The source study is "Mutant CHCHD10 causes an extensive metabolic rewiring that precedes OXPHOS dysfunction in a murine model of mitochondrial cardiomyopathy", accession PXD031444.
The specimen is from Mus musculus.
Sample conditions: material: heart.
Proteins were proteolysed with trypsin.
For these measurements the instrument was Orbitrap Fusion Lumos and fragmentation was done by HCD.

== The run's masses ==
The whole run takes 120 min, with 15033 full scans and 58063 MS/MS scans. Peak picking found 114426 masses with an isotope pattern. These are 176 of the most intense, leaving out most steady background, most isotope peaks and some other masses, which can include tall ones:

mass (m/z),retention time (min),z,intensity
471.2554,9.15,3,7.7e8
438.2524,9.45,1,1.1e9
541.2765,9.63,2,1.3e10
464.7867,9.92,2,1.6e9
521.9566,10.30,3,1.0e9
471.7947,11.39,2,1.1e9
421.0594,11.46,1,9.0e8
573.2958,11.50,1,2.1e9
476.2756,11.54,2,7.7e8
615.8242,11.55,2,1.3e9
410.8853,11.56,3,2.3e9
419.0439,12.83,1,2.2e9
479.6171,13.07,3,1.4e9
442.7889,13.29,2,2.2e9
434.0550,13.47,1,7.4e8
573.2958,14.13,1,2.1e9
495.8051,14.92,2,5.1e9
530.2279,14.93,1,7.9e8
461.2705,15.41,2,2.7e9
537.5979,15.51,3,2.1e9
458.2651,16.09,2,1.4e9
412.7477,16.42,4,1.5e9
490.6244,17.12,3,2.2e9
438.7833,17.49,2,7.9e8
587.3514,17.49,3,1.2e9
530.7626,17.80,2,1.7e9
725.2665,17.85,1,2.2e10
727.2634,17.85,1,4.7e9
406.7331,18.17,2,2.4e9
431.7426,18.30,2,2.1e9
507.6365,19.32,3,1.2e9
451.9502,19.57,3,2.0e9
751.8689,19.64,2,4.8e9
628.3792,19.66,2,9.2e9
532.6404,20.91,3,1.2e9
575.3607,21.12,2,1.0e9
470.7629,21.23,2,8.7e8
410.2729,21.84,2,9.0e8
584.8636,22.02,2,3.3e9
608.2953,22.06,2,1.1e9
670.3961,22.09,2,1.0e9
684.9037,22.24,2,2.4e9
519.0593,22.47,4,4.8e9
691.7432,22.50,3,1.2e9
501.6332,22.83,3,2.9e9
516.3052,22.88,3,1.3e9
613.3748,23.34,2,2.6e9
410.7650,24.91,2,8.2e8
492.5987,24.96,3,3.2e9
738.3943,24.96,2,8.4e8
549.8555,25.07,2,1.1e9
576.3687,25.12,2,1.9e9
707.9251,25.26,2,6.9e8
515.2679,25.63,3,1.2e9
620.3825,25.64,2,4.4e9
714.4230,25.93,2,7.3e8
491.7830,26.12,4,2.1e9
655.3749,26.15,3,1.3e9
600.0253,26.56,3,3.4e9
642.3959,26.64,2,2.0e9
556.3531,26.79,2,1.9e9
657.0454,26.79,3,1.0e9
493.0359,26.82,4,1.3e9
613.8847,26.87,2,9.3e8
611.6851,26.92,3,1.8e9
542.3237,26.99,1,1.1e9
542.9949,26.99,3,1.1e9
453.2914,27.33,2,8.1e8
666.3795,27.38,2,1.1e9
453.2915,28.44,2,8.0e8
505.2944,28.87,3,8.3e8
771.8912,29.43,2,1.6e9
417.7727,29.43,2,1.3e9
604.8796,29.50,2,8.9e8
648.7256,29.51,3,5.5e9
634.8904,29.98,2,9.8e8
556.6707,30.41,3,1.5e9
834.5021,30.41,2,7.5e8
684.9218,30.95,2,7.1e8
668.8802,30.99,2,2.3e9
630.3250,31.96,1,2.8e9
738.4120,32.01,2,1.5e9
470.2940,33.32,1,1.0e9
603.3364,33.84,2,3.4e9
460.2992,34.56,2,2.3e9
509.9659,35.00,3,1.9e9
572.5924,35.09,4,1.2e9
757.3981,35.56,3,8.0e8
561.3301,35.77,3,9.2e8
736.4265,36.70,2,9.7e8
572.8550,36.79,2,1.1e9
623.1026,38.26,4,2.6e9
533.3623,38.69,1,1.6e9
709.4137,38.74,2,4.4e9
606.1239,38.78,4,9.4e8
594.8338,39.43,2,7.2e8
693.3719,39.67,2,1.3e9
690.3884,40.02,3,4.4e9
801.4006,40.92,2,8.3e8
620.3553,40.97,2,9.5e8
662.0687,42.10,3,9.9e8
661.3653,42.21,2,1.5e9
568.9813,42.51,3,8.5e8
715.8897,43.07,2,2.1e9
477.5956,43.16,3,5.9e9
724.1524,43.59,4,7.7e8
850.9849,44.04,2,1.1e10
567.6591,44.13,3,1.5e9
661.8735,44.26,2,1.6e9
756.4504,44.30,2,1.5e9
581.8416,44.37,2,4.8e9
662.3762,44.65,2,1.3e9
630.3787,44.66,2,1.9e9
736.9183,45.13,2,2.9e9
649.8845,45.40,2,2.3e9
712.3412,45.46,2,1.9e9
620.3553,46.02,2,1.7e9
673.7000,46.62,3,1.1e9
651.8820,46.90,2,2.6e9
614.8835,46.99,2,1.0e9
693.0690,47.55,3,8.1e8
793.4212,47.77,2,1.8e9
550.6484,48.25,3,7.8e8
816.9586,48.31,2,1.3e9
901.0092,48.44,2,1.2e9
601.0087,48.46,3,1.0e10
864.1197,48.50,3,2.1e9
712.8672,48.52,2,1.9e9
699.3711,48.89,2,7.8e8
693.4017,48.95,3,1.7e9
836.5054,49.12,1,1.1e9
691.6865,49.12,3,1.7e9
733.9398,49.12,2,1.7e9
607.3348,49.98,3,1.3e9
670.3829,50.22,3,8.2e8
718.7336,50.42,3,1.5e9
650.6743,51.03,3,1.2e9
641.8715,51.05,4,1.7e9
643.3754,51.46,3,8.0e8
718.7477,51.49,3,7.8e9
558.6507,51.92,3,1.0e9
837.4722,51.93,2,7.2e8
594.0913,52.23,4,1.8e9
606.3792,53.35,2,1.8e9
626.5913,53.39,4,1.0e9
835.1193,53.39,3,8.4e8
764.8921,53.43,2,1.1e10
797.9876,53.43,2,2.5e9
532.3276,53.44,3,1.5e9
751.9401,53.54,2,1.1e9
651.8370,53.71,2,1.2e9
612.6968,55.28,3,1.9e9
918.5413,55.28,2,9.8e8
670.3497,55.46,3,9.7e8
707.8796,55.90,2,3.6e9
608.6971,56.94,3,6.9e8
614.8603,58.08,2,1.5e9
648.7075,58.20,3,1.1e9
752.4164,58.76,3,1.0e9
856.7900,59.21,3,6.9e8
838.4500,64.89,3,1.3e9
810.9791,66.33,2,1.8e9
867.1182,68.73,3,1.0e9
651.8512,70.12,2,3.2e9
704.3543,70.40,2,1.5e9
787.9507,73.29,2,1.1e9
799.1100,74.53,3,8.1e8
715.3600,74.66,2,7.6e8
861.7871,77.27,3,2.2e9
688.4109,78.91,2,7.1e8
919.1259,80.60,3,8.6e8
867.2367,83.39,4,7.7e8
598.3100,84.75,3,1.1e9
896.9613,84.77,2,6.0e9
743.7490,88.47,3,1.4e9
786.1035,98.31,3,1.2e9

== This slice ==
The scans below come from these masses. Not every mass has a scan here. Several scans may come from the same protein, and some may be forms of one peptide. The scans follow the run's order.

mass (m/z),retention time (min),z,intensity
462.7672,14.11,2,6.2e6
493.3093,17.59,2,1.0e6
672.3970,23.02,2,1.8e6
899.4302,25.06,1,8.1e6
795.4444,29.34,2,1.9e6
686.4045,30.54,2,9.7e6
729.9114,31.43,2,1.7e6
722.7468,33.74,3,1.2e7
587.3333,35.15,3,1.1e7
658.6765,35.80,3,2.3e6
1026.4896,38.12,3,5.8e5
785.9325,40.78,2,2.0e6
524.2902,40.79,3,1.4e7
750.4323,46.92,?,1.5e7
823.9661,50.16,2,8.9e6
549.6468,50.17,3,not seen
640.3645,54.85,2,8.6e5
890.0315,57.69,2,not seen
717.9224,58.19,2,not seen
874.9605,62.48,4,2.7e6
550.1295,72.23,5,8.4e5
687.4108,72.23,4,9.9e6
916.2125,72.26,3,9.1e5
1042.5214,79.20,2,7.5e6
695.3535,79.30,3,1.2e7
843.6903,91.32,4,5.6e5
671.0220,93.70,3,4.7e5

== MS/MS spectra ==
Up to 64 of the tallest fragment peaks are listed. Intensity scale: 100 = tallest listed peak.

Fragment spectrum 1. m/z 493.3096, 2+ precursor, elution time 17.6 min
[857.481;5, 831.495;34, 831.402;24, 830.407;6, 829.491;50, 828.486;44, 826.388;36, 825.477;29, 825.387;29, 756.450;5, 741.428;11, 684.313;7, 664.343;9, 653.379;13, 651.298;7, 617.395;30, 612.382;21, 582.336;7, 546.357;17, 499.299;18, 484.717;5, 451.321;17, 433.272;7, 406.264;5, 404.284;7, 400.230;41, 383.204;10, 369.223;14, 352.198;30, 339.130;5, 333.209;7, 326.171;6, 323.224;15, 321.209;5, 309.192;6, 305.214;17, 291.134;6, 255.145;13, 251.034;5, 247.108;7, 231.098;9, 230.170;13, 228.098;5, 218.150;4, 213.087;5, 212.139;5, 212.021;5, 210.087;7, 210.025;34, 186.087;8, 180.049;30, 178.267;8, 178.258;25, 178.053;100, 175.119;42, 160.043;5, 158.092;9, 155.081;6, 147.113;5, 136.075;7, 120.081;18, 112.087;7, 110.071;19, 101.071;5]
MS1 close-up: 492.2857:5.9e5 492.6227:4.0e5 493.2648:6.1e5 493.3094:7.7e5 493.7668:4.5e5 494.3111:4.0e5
Possible peptides:
1) [TMTpro]-VAAAPPR [85%]
Matched peaks:
mz,ion
112.087,immonium R-17
158.092,y1-17
175.119,y1
255.145,y2-17
305.214,tag ion
352.198,y3-17
369.223,y3
404.284,b1
546.357,b3
582.336,y6
617.395,b4

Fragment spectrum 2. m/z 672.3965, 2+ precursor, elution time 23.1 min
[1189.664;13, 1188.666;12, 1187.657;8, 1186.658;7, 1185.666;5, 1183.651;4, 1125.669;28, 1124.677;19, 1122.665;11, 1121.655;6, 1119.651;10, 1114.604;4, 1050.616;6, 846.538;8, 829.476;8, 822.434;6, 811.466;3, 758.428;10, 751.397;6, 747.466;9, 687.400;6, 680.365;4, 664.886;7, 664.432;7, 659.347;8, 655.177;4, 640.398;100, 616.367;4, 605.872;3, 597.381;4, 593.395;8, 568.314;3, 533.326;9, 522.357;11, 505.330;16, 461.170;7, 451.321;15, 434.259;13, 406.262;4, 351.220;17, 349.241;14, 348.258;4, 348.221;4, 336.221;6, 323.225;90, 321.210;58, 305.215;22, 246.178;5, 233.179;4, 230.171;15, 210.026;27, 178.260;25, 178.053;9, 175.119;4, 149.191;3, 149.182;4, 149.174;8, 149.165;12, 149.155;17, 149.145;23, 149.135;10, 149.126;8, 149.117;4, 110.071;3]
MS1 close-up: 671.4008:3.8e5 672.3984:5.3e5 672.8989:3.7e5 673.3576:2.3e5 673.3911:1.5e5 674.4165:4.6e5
Possible peptides:
1) [TMTpro]-EVM[Oxidation]AAAK[TMTpro] [90%]
Matched peaks:
mz,ion
305.215,tag ion
406.262,a1
434.259,b1
451.321,y1
505.330,a2
522.357,y2
533.326,b2
593.395,y3
616.367,b3-64
640.398,precursor-64^2
664.432,y4
680.365,b3
687.400,b4-64
747.466,y5-64
751.397,b4
811.466,y5
822.434,b5
829.476,b6-64
846.538,y6-64

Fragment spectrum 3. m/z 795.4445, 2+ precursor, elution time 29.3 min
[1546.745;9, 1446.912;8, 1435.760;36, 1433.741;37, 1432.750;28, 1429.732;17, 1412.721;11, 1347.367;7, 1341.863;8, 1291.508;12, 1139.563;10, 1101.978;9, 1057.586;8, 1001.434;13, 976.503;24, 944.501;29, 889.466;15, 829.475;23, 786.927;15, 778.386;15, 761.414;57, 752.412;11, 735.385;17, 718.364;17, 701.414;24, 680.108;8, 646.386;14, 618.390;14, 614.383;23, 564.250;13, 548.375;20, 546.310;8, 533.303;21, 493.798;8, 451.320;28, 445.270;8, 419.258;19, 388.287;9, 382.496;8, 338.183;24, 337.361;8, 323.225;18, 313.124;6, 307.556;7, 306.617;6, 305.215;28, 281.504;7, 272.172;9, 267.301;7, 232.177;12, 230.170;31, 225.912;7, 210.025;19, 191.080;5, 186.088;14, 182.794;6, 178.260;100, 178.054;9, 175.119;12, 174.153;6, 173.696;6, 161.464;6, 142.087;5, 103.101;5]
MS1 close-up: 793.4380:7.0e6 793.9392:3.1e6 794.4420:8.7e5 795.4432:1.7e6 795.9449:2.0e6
Possible peptides:
1) [TMTpro]-NNIDQSYK[TMTpro] [99%]
Matched peaks:
mz,ion
305.215,tag ion
419.258,b1
451.320,y1
533.303,b2
614.383,y2
618.390,a3
646.386,b3
701.414,y3
761.414,b4
786.927,precursor-17^2
829.475,y4
889.466,b5
944.501,y5
976.503,b6
1057.586,y6
1139.563,b7

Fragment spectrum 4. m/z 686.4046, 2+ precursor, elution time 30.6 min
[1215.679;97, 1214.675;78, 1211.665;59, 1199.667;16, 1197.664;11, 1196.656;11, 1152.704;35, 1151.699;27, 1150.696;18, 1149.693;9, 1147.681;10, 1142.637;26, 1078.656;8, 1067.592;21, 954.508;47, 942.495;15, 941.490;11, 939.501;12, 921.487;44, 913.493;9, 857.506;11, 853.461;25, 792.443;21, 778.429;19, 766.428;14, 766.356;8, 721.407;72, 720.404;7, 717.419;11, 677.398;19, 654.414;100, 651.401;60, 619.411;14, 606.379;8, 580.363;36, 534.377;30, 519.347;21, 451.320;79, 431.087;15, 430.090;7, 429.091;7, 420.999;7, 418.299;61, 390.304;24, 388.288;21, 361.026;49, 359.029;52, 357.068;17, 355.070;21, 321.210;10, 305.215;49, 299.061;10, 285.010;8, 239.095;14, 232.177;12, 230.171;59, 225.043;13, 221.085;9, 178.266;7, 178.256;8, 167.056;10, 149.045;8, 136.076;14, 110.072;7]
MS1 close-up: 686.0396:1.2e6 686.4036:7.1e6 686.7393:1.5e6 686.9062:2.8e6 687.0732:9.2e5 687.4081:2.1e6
Possible peptides:
1) [TMTpro]-LTSDAEK[TMTpro] [99%]
Matched peaks:
mz,ion
305.215,tag ion
390.304,a1
418.299,b1
451.320,y1
519.347,b2
580.363,y2
606.379,b3
651.401,y3
677.398,precursor-18^2
721.407,b4
766.428,y4
792.443,b5
853.461,y5
921.487,b6
954.508,y6

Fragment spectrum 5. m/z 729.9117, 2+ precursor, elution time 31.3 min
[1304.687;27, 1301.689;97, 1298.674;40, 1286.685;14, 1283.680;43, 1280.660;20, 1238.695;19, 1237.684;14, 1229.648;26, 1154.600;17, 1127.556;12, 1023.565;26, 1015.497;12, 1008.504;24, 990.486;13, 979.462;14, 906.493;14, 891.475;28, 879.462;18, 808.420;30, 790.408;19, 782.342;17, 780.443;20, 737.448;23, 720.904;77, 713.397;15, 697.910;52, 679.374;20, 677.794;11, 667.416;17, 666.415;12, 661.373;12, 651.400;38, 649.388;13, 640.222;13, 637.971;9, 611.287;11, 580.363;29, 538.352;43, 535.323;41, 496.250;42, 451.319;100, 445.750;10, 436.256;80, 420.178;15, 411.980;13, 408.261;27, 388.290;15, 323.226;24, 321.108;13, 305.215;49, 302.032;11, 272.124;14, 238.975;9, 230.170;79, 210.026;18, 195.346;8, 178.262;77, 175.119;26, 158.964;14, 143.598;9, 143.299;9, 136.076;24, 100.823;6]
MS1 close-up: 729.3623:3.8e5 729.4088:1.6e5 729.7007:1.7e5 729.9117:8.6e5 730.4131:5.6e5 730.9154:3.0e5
Possible peptides:
1) [TMTpro]-M[Oxidation]VQEAEK[TMTpro] [60%]
Matched peaks:
mz,ion
305.215,tag ion
445.750,y5-18^2
451.319,y1
580.363,y2
651.400,y3
661.373,b3-18
679.374,b3
697.910,precursor-64^2
720.904,precursor-18^2
780.443,y4
790.408,b4-18
808.420,b4
879.462,b5
891.475,y5-17
990.486,b6-18
1008.504,b6

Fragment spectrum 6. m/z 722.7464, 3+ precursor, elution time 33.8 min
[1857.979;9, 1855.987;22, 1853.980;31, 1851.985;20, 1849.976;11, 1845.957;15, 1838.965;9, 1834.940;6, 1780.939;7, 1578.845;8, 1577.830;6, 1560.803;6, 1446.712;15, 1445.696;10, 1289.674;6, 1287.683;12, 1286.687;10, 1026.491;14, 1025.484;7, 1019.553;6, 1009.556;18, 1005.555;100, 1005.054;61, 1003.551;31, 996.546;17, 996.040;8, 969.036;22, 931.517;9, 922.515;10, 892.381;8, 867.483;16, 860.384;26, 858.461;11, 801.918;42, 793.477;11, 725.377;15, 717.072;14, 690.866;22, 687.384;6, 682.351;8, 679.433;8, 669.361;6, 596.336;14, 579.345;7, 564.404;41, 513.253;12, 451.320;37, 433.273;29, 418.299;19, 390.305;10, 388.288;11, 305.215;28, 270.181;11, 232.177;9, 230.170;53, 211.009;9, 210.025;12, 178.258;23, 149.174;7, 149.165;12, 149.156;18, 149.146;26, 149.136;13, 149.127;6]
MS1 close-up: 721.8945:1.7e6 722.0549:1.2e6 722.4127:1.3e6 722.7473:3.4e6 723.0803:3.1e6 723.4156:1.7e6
Possible peptides:
1) [TMTpro]-QYEK[TMTpro]SENDLK[TMTpro] [99%]
Matched peaks:
mz,ion
305.215,tag ion
433.273,b1
451.320,y1
564.404,y2
579.345,b4^2
596.336,b2
679.433,y3
687.384,b6^2
717.072,precursor-17^3
725.377,b3
793.477,y4
801.918,b8^2
858.461,b9^2
867.483,y9^2
922.515,y5
1009.556,y6

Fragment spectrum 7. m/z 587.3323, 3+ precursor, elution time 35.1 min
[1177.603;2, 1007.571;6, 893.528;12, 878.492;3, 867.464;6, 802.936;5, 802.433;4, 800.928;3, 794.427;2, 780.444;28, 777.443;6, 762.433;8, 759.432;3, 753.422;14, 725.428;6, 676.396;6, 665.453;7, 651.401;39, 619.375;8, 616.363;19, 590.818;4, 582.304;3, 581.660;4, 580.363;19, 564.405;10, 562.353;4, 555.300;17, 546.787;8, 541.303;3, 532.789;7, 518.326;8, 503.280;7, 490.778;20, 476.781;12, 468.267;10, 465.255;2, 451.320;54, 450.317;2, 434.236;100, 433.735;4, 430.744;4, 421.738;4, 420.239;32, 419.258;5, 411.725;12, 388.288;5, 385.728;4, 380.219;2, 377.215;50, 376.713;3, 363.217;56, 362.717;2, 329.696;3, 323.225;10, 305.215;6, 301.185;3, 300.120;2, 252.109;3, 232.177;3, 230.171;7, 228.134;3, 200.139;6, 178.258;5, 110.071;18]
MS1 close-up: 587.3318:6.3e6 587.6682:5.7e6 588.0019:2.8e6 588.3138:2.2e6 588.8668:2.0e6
Possible peptides:
1) [TMTpro]-QRYLDEAEK[TMTpro] [60%]
Matched peaks:
mz,ion
305.215,tag ion
451.320,y1
490.778,b5^2
546.787,b6-17^2
555.300,b6^2
562.353,y2-18
580.363,y2
581.660,precursor-17^3
582.304,b7-17^2
590.818,b7^2
651.401,y3
762.433,y4-18
780.444,y4
Looks chimeric with: [TMTpro]-NVTGTTSETIK[TMTpro] [z=3] - b2 518.326, y2 564.405, b3 619.375, y3 665.453, b4 676.396, b5 777.443, b6 878.492

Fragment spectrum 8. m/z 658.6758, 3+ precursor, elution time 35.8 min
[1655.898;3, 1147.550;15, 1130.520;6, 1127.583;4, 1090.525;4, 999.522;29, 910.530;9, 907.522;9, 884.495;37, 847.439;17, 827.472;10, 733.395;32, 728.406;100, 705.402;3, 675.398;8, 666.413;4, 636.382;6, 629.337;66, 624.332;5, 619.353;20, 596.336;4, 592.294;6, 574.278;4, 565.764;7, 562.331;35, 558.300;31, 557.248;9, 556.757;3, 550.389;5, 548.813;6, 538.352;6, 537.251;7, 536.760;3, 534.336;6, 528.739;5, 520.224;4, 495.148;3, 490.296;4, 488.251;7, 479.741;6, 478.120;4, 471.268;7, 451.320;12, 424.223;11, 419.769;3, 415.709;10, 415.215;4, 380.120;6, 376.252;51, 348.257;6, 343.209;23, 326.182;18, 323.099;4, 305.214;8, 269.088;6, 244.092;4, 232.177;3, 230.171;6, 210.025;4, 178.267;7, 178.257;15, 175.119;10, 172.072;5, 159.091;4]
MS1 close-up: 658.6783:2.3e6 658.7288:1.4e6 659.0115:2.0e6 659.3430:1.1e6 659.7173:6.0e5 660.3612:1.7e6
Possible peptides:
1) [TMTpro]-AWGNNQDGVVASQPAR [99%]
Matched peaks:
mz,ion
159.091,immonium W
172.072,internal GN
175.119,y1
244.092,internal QD
305.214,tag ion
326.182,y3-17
343.209,y3
348.257,a1
376.252,b1
471.268,y4
534.336,a2
558.300,y5
562.331,b2
619.353,b3
629.337,y6
705.402,a4
728.406,y7
733.395,b4
827.472,y8
847.439,b5
884.495,y9
999.522,y10
1090.525,b7
1127.583,y11
1130.520,b8-17
1147.550,b8

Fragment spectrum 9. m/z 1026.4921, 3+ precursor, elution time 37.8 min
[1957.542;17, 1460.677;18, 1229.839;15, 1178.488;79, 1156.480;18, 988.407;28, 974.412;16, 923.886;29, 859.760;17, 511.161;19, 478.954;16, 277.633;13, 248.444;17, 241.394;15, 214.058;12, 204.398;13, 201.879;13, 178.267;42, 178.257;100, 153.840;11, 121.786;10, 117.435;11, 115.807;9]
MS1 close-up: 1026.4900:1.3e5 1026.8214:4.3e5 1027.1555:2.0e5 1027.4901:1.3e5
Possible peptides: unassigned

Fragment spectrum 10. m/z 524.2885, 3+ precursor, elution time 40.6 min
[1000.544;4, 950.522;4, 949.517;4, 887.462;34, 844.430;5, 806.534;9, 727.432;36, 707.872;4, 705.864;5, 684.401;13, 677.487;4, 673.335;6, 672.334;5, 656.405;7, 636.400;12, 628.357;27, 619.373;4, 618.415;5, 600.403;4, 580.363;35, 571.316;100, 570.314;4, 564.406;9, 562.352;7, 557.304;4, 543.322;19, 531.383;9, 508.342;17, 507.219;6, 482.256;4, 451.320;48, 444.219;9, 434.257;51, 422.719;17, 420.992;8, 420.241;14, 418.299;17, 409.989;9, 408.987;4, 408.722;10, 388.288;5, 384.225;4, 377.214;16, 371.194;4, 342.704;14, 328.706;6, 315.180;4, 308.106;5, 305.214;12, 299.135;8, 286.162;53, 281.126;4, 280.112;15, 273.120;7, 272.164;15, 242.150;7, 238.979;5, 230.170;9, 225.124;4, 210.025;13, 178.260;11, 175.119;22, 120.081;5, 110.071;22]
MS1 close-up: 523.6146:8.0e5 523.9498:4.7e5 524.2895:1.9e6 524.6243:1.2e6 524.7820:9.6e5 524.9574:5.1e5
Possible peptides:
1) [TMTpro]-EHIC[Carbamidomethyl]FEK[TMTpro] [99%]
Matched peaks:
mz,ion
110.071,immonium H
120.081,immonium F
280.112,internal C[Carbamidomethyl]F-28
286.162,b2^2
305.214,tag ion
308.106,internal C[Carbamidomethyl]F
342.704,b3^2
422.719,b4^2
434.257,b1
451.320,y1
543.322,a2
562.352,y2-18
571.316,b2
580.363,y2
656.405,a3
684.401,b3
727.432,y3
844.430,b4
887.462,y4
1000.544,y5

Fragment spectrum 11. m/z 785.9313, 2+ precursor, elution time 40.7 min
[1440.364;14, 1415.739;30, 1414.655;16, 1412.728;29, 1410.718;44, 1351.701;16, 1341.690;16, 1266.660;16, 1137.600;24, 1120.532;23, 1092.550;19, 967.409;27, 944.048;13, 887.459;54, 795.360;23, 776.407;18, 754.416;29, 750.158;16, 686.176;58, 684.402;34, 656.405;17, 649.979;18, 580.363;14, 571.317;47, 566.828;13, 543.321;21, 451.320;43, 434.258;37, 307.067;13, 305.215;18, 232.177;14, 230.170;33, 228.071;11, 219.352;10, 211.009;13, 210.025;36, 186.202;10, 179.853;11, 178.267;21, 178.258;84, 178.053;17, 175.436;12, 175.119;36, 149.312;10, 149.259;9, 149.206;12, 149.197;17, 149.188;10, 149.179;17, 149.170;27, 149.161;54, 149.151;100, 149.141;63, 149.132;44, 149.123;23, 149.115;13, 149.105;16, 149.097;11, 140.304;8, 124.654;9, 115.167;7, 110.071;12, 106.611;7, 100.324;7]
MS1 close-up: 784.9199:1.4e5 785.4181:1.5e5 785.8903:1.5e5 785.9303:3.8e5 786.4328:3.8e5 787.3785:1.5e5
Same neutral mass as scan 10, at another charge and at about the same time. Shared peaks include that scan's b1, b2, b3, y1, y2 and y4.
Possible peptides:
1) [TMTpro]-EHIC[Carbamidomethyl]FEK[TMTpro] [90%]
Matched peaks:
mz,ion
110.071,immonium H
305.215,tag ion
434.258,b1
451.320,y1
543.321,a2
571.317,b2
580.363,y2
656.405,a3
684.402,b3
887.459,y4
1092.550,a6
1120.532,b6
1137.600,y6

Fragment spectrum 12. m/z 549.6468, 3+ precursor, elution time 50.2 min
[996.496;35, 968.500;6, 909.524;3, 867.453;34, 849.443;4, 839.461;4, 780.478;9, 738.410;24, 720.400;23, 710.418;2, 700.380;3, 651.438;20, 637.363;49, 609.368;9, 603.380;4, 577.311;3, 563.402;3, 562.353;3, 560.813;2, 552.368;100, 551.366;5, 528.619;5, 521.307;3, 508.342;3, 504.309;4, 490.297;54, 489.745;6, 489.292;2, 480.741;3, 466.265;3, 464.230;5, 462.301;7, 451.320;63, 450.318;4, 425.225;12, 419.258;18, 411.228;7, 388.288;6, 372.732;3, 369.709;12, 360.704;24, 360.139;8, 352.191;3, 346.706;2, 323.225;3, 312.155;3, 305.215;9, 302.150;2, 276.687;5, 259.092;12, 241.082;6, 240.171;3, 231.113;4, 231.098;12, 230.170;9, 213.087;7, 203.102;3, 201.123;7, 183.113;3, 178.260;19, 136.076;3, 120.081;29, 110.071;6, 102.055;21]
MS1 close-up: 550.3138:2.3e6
Possible peptides:
1) [TMTpro]-NAFTEEVTK[TMTpro] [99%]
Matched peaks:
mz,ion
102.055,immonium E
120.081,immonium F
183.113,internal VT-18
201.123,internal VT
203.102,internal TE-28
213.087,internal TE-18
231.098,internal TE
241.082,internal EE-18
259.092,internal EE
276.687,y2^2
305.215,tag ion
360.139,internal TEE
419.258,b1
451.320,y1
462.301,a2
490.297,b2
552.368,y2
609.368,a3
637.363,b3
651.438,y3
710.418,a4
720.400,b4-18
738.410,b4
780.478,y4
839.461,a5
849.443,b5-18
867.453,b5
909.524,y5
968.500,a6
996.496,b6

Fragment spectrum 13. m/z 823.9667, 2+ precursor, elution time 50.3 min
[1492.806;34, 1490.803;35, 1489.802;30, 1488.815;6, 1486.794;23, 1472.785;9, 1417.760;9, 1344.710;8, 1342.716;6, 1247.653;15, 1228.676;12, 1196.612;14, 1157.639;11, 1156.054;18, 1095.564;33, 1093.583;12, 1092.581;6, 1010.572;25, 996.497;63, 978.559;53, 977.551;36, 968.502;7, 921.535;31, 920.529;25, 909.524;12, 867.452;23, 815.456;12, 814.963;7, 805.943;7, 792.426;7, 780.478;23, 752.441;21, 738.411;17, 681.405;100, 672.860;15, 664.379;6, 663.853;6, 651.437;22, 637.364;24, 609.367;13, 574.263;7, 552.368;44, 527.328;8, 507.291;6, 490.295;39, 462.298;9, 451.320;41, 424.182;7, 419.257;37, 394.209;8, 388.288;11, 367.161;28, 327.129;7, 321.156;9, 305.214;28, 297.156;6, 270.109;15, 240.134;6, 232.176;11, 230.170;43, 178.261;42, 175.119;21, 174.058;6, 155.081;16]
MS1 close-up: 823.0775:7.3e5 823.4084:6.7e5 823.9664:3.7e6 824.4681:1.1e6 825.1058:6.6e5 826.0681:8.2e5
The same neutral mass as scan 12, at another charge and at about the same time. The peaks in common include scan 12's b4, b5, b6, y1, y2, y3, y4 and y5.
Possible peptides:
1) [TMTpro]-NAFTEEVTK[TMTpro] [99%]
Matched peaks:
mz,ion
305.214,tag ion
419.257,b1
451.320,y1
462.298,a2
490.295,b2
552.368,y2
609.367,a3
637.364,b3
651.437,y3
738.411,b4
780.478,y4
814.963,precursor-18^2
815.456,precursor-17^2
867.452,b5
909.524,y5
968.502,a6
996.497,b6
1010.572,y6
1095.564,b7
1157.639,y7
1196.612,b8
1228.676,y8

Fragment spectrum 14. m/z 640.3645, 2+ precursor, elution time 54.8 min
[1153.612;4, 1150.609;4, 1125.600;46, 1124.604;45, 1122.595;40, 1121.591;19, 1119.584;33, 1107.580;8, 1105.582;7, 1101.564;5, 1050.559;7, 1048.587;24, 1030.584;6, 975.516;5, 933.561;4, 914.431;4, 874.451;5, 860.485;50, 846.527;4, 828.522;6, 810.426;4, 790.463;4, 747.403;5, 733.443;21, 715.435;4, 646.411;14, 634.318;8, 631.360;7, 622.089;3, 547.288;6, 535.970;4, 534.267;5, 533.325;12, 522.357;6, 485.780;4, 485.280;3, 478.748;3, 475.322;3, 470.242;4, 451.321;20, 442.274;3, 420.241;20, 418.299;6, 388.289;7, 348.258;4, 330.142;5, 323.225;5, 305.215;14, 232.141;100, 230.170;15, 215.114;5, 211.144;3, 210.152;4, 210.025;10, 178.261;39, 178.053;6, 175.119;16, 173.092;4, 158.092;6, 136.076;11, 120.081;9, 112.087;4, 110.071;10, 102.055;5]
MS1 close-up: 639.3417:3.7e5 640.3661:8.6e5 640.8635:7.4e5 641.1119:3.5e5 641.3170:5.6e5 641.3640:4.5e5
Possible peptides:
1) [TMTpro]-DLLSISDGR [99%]
Matched peaks:
mz,ion
112.087,immonium R-17
158.092,y1-17
175.119,y1
215.114,y2-17
232.141,y2
305.215,tag ion
330.142,y3-17
420.241,b1
533.325,b2
547.288,y5
631.360,precursor-18^2
634.318,y6
646.411,b3
715.435,b4-18
733.443,b4
747.403,y7
828.522,b5-18
846.527,b5
860.485,y8
933.561,b6
1030.584,b7-18
1048.587,b7

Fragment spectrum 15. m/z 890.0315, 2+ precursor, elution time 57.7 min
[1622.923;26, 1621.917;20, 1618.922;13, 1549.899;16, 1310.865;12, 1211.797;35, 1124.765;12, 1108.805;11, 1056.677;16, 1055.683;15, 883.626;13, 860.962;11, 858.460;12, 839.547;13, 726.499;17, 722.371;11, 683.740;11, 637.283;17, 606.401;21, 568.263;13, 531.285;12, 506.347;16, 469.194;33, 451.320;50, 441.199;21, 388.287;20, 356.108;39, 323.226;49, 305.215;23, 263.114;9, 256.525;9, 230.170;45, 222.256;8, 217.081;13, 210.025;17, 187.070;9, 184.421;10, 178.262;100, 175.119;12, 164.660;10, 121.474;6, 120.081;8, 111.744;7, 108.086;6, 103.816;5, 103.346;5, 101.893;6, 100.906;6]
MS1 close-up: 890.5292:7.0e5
Possible peptides: not identified

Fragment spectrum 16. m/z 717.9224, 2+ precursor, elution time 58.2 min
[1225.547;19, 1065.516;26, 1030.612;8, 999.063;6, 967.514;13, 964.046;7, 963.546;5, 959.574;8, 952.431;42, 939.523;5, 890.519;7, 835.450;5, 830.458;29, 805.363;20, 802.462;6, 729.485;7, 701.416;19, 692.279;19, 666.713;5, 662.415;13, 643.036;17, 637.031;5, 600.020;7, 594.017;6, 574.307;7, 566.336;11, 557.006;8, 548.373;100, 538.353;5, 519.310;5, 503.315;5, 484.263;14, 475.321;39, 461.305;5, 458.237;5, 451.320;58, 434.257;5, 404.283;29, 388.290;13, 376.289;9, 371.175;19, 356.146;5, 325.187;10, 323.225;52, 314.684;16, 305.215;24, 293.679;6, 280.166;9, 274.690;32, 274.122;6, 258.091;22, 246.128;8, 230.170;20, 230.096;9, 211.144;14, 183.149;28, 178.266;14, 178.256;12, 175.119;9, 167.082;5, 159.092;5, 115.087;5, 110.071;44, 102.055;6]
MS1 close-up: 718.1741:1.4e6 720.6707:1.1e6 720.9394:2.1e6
Possible peptides: no reliable match

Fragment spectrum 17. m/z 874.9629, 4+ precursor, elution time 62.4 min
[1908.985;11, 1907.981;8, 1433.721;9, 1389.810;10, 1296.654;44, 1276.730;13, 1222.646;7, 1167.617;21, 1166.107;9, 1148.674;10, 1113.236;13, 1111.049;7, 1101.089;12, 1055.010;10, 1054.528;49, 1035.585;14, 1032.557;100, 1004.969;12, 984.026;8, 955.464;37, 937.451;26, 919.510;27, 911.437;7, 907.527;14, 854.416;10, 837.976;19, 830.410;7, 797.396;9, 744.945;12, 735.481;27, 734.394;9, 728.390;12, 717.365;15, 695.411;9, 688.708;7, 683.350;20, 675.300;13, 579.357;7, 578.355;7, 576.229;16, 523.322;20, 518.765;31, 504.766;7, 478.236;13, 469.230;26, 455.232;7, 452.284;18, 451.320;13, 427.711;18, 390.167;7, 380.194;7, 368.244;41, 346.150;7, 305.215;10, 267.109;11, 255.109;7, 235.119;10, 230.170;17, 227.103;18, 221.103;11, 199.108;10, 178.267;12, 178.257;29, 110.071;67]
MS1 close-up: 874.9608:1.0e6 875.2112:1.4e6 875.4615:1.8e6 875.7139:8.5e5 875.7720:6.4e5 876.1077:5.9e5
Possible peptides:
1) [TMTpro]-FAC[Carbamidomethyl]NGTVIEHPEYGEVIQLQGDQRK[TMTpro] [99%]
Matched peaks:
mz,ion
110.071,immonium H
199.108,internal PE-28
227.103,internal PE
235.119,internal HP
267.109,internal EH
305.215,tag ion
368.244,y3^2
380.194,internal IEH
390.167,internal PEY
451.320,y1
452.284,b1
523.322,b2
576.229,internal PEYGE
675.300,internal PEYGEV
683.350,b3
688.708,y15^3
695.411,y9^2
717.365,b10^2
734.394,y16^3
735.481,y3
744.945,y10^2
797.396,b4
830.410,b12^2
837.976,y12^2
854.416,b5
907.527,y5
919.510,y13^2
937.451,b6-18
955.464,b6
984.026,y14^2
1004.969,b15^2
1032.557,y15^2
1035.585,y6
1054.528,b7
1101.089,y16^2
1111.049,b17^2
1148.674,y7
1167.617,b8
1276.730,y8
1296.654,b9
1389.810,y9
1433.721,b10

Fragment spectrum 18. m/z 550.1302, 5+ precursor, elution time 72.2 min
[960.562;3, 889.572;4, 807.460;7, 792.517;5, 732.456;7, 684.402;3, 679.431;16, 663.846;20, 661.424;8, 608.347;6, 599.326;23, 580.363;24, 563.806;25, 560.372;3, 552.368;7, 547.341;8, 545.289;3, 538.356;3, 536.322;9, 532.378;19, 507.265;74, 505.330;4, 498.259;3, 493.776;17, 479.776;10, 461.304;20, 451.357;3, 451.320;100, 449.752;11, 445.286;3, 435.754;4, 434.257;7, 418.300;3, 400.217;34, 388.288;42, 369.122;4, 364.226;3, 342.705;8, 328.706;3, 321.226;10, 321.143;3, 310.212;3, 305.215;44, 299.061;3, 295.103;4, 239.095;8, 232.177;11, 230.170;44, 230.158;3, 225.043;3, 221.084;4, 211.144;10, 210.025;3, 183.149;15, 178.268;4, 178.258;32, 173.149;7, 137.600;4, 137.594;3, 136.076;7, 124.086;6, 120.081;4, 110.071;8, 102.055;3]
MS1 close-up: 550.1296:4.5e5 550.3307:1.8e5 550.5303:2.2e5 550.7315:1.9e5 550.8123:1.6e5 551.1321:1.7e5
Possible peptides:
1) [TMTpro]-ELHDVDLAEVK[TMTpro]PLVEK[TMTpro] [99%]
Matched peaks:
mz,ion
102.055,immonium E
110.071,immonium H
183.149,internal PL-28
211.144,internal PL
305.215,tag ion
310.212,internal PLV
342.705,b3^2
400.217,b4^2
434.257,b1
445.286,y5^2
449.752,b5^2
451.320,y1
498.259,b6-18^2
507.265,b6^2
532.378,internal VK[TMTpro]
547.341,b2
563.806,b7^2
580.363,y2
599.326,b8^2
661.424,y3-18
663.846,b9^2
679.431,y3
684.402,b3
732.456,internal AEVK[TMTpro]
792.517,y4
889.572,y5

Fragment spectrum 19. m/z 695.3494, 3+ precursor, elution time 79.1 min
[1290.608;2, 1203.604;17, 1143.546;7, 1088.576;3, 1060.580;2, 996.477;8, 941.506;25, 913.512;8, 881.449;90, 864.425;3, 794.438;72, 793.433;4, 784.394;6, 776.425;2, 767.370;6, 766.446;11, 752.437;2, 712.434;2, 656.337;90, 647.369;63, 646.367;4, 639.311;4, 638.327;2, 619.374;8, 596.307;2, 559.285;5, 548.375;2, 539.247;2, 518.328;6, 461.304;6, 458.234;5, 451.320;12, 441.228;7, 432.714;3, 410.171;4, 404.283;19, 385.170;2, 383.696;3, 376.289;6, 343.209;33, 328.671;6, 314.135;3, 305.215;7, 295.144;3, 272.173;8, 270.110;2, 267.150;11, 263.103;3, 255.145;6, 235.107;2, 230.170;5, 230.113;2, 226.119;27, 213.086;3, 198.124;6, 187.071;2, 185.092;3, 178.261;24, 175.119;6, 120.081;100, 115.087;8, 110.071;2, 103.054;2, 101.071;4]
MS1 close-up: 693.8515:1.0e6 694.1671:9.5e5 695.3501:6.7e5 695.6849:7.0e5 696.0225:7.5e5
Possible peptides:
1) [TMTpro]-VGGEFFFDPQPTDAPR [90%]
Matched peaks:
mz,ion
101.071,immonium Q
120.081,immonium F
175.119,y1
185.092,internal DP-28
187.071,internal GE
198.124,internal PQ-28
213.086,internal DP
226.119,internal PQ
235.107,internal FD-28
255.145,y2-17
263.103,internal FD
267.150,internal FF-28
272.173,y2
295.144,internal FF
305.215,tag ion
314.135,internal PTD
328.671,y6^2
343.209,y3
376.289,a1
383.696,y7-18^2
385.170,internal PTDA
404.283,b1
410.171,internal FFD
432.714,y8-17^2
441.228,y8^2
458.234,y4
461.304,b2
518.328,b3
539.247,internal PQPTD
559.285,y5
619.374,a4
638.327,y6-18
639.311,y6-17
647.369,b4
656.337,y6
766.446,a5
767.370,y7-17
776.425,b5-18
784.394,y7
794.438,b5
864.425,y8-17
881.449,y8
913.512,a6
941.506,b6
996.477,y9
1060.580,a7
1088.576,b7
1143.546,y10
1203.604,b8
1290.608,y11

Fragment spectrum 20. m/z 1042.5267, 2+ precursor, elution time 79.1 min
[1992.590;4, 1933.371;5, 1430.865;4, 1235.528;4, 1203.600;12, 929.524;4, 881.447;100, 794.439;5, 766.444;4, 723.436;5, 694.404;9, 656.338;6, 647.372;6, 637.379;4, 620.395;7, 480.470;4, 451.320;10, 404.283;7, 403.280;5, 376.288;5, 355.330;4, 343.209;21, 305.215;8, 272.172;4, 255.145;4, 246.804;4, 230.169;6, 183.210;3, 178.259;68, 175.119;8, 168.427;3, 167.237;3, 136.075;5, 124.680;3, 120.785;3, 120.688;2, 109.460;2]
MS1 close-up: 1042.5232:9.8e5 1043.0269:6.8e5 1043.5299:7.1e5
The same neutral mass as scan 19, at another charge and at about the same time. Recurring here: that scan's b4, b5, b8, y1, y2, y3, y6 and y8.
Possible peptides:
1) [TMTpro]-VGGEFFFDPQPTDAPR [99%]
Matched peaks:
mz,ion
175.119,y1
255.145,y2-17
272.172,y2
305.215,tag ion
343.209,y3
376.288,a1
404.283,b1
647.372,b4
656.338,y6
766.444,a5
794.439,b5
881.447,y8
1203.600,b8

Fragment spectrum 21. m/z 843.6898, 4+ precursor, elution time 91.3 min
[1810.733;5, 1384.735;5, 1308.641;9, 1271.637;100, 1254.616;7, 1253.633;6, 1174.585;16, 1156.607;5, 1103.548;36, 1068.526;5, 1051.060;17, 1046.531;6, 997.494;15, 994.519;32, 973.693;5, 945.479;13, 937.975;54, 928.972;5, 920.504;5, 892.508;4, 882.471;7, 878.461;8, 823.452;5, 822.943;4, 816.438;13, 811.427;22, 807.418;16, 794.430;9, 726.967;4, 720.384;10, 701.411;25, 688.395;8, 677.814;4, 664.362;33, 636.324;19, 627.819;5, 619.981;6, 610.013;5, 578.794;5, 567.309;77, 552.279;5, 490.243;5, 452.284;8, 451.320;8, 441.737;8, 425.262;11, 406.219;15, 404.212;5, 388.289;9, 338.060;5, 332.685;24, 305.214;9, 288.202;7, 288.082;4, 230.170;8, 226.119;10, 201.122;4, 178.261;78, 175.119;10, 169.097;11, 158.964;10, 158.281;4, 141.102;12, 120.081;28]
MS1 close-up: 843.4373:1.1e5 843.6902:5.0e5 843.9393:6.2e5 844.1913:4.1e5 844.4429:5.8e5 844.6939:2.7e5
Possible peptides:
1) [TMTpro]-FDPFADASK[TMTpro]GDDLLPAGTEDYIHIR [99%]
Matched peaks:
mz,ion
120.081,immonium F
141.102,internal PA-28
169.097,internal PA
175.119,y1
226.119,internal PAG
288.082,internal GDD
288.202,y2
305.214,tag ion
425.262,y3
452.284,b1
552.279,y9^2
567.309,b2
578.794,y10-18^2
627.819,y11-17^2
636.324,y11^2
664.362,b3
701.411,y5
720.384,internal K[TMTpro]GDD
794.430,b9^2
811.427,b4
816.438,y6
822.943,b10^2
823.452,b10^2 M+1
882.471,b5
928.972,b12-18^2
937.975,b12^2
945.479,y7
994.519,b13^2
997.494,b6
1046.531,y8
1051.060,b14^2
1068.526,b7
1103.548,y9
1174.585,y10
1253.633,y11-18
1254.616,y11-17
1271.637,y11
1384.735,y12

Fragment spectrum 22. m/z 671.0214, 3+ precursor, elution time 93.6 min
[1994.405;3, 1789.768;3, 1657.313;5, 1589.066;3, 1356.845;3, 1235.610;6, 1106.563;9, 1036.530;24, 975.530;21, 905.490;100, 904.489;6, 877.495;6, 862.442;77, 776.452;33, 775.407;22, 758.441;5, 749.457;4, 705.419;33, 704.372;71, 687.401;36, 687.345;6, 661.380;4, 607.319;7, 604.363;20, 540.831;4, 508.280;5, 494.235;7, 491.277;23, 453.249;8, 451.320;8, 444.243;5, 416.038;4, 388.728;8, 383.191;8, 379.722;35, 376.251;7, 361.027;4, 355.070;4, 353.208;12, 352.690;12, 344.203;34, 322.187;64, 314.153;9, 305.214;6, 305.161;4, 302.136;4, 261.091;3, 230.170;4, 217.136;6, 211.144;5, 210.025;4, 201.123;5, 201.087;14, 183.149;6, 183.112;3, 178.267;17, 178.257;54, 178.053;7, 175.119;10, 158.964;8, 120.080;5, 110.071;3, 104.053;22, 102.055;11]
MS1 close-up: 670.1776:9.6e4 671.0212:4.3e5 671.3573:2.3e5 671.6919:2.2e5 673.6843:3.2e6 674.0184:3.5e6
Possible peptides:
1) [TMTpro]-ADLTAEMISAPLGDFR [99%]
Matched peaks:
mz,ion
102.055,immonium E
104.053,immonium M
120.080,immonium F
175.119,y1
183.112,internal IS-18
183.149,internal PL-28
201.087,internal AE
201.123,internal IS
211.144,internal PL
261.091,internal EM
302.136,internal TAE
305.161,y2-17
305.214,tag ion
322.187,y2
352.690,y6^2
376.251,b1
383.191,internal PLGD
491.277,b2
494.235,y4
604.363,b3
607.319,y5
687.345,y6-17
687.401,b4-18
704.372,y6
758.441,b5-18
775.407,y7
776.452,b5
862.442,y8
877.495,a6
905.490,b6
975.530,y9
1036.530,b7
1106.563,y10
1235.610,y11

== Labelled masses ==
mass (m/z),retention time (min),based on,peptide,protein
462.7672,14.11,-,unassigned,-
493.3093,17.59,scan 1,[TMTpro]-VAAAPPR,Cdc42ep4
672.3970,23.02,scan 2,[TMTpro]-EVM[Oxidation]AAAK[TMTpro],Oxnad1
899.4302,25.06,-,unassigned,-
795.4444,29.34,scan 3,[TMTpro]-NNIDQSYK[TMTpro],Dhrs7
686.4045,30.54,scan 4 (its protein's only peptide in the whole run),[TMTpro]-LTSDAEK[TMTpro],Rnf123 (or a close relative) (rests on one peptide)
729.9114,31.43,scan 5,[TMTpro]-M[Oxidation]VQEAEK[TMTpro] (uncertain),"Hspa8, if the peptide is right"
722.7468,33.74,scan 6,[TMTpro]-QYEK[TMTpro]SENDLK[TMTpro],Psmc6
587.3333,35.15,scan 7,[TMTpro]-QRYLDEAEK[TMTpro] (uncertain),-
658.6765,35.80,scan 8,[TMTpro]-AWGNNQDGVVASQPAR,Snap25
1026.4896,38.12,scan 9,unassigned,-
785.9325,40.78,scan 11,[TMTpro]-EHIC[Carbamidomethyl]FEK[TMTpro],Oxnad1
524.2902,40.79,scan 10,[TMTpro]-EHIC[Carbamidomethyl]FEK[TMTpro],Oxnad1
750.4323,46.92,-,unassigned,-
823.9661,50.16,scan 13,[TMTpro]-NAFTEEVTK[TMTpro],Dhrs7
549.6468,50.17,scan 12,[TMTpro]-NAFTEEVTK[TMTpro],Dhrs7
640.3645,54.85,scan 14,[TMTpro]-DLLSISDGR,Mlf1
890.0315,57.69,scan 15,unassigned,-
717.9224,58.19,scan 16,unassigned,-
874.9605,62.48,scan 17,[TMTpro]-FAC[Carbamidomethyl]NGTVIEHPEYGEVIQLQGDQRK[TMTpro],Eif1 (or a close relative)
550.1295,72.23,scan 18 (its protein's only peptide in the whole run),[TMTpro]-ELHDVDLAEVK[TMTpro]PLVEK[TMTpro],Ndrg1 (rests on one peptide)
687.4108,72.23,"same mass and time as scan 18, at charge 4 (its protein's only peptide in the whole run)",[TMTpro]-ELHDVDLAEVK[TMTpro]PLVEK[TMTpro],Ndrg1 (rests on one peptide)
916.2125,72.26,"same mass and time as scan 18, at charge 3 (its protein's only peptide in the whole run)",[TMTpro]-ELHDVDLAEVK[TMTpro]PLVEK[TMTpro],Ndrg1 (rests on one peptide)
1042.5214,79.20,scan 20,[TMTpro]-VGGEFFFDPQPTDAPR,Oxnad1
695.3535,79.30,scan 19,[TMTpro]-VGGEFFFDPQPTDAPR,Oxnad1
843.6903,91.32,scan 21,[TMTpro]-FDPFADASK[TMTpro]GDDLLPAGTEDYIHIR,Eif1
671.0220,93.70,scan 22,[TMTpro]-ADLTAEMISAPLGDFR,Cdc42ep4

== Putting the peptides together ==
- Scans 1 and 22: 2 peptides of Cdc42 effector protein 4 (Cdc42ep4, Q9JM96). These scans cover residues 20-35 and 324-330 of its 349 residues.
- Scans 2, 10, 11, 19 and 20: 3 peptides of Oxidoreductase NAD-binding domain-containing protein 1 (Oxnad1, Q8VE38). These scans cover residues 60-66, 154-169 and 303-309 of its 311 residues.
- Scans 3, 12 and 13: 2 peptides of Dehydrogenase/reductase SDR family member 7 (Dhrs7, Q9CXR1). These scans cover residues 244-252 and 256-263 of its 338 residues.
- Scans 17 and 21: 2 peptides of Eukaryotic translation initiation factor 1 (Eif1, P48024). These scans cover residues 10-34 and 67-91 of its 113 residues. 1 of the peptides could also come from a close relative.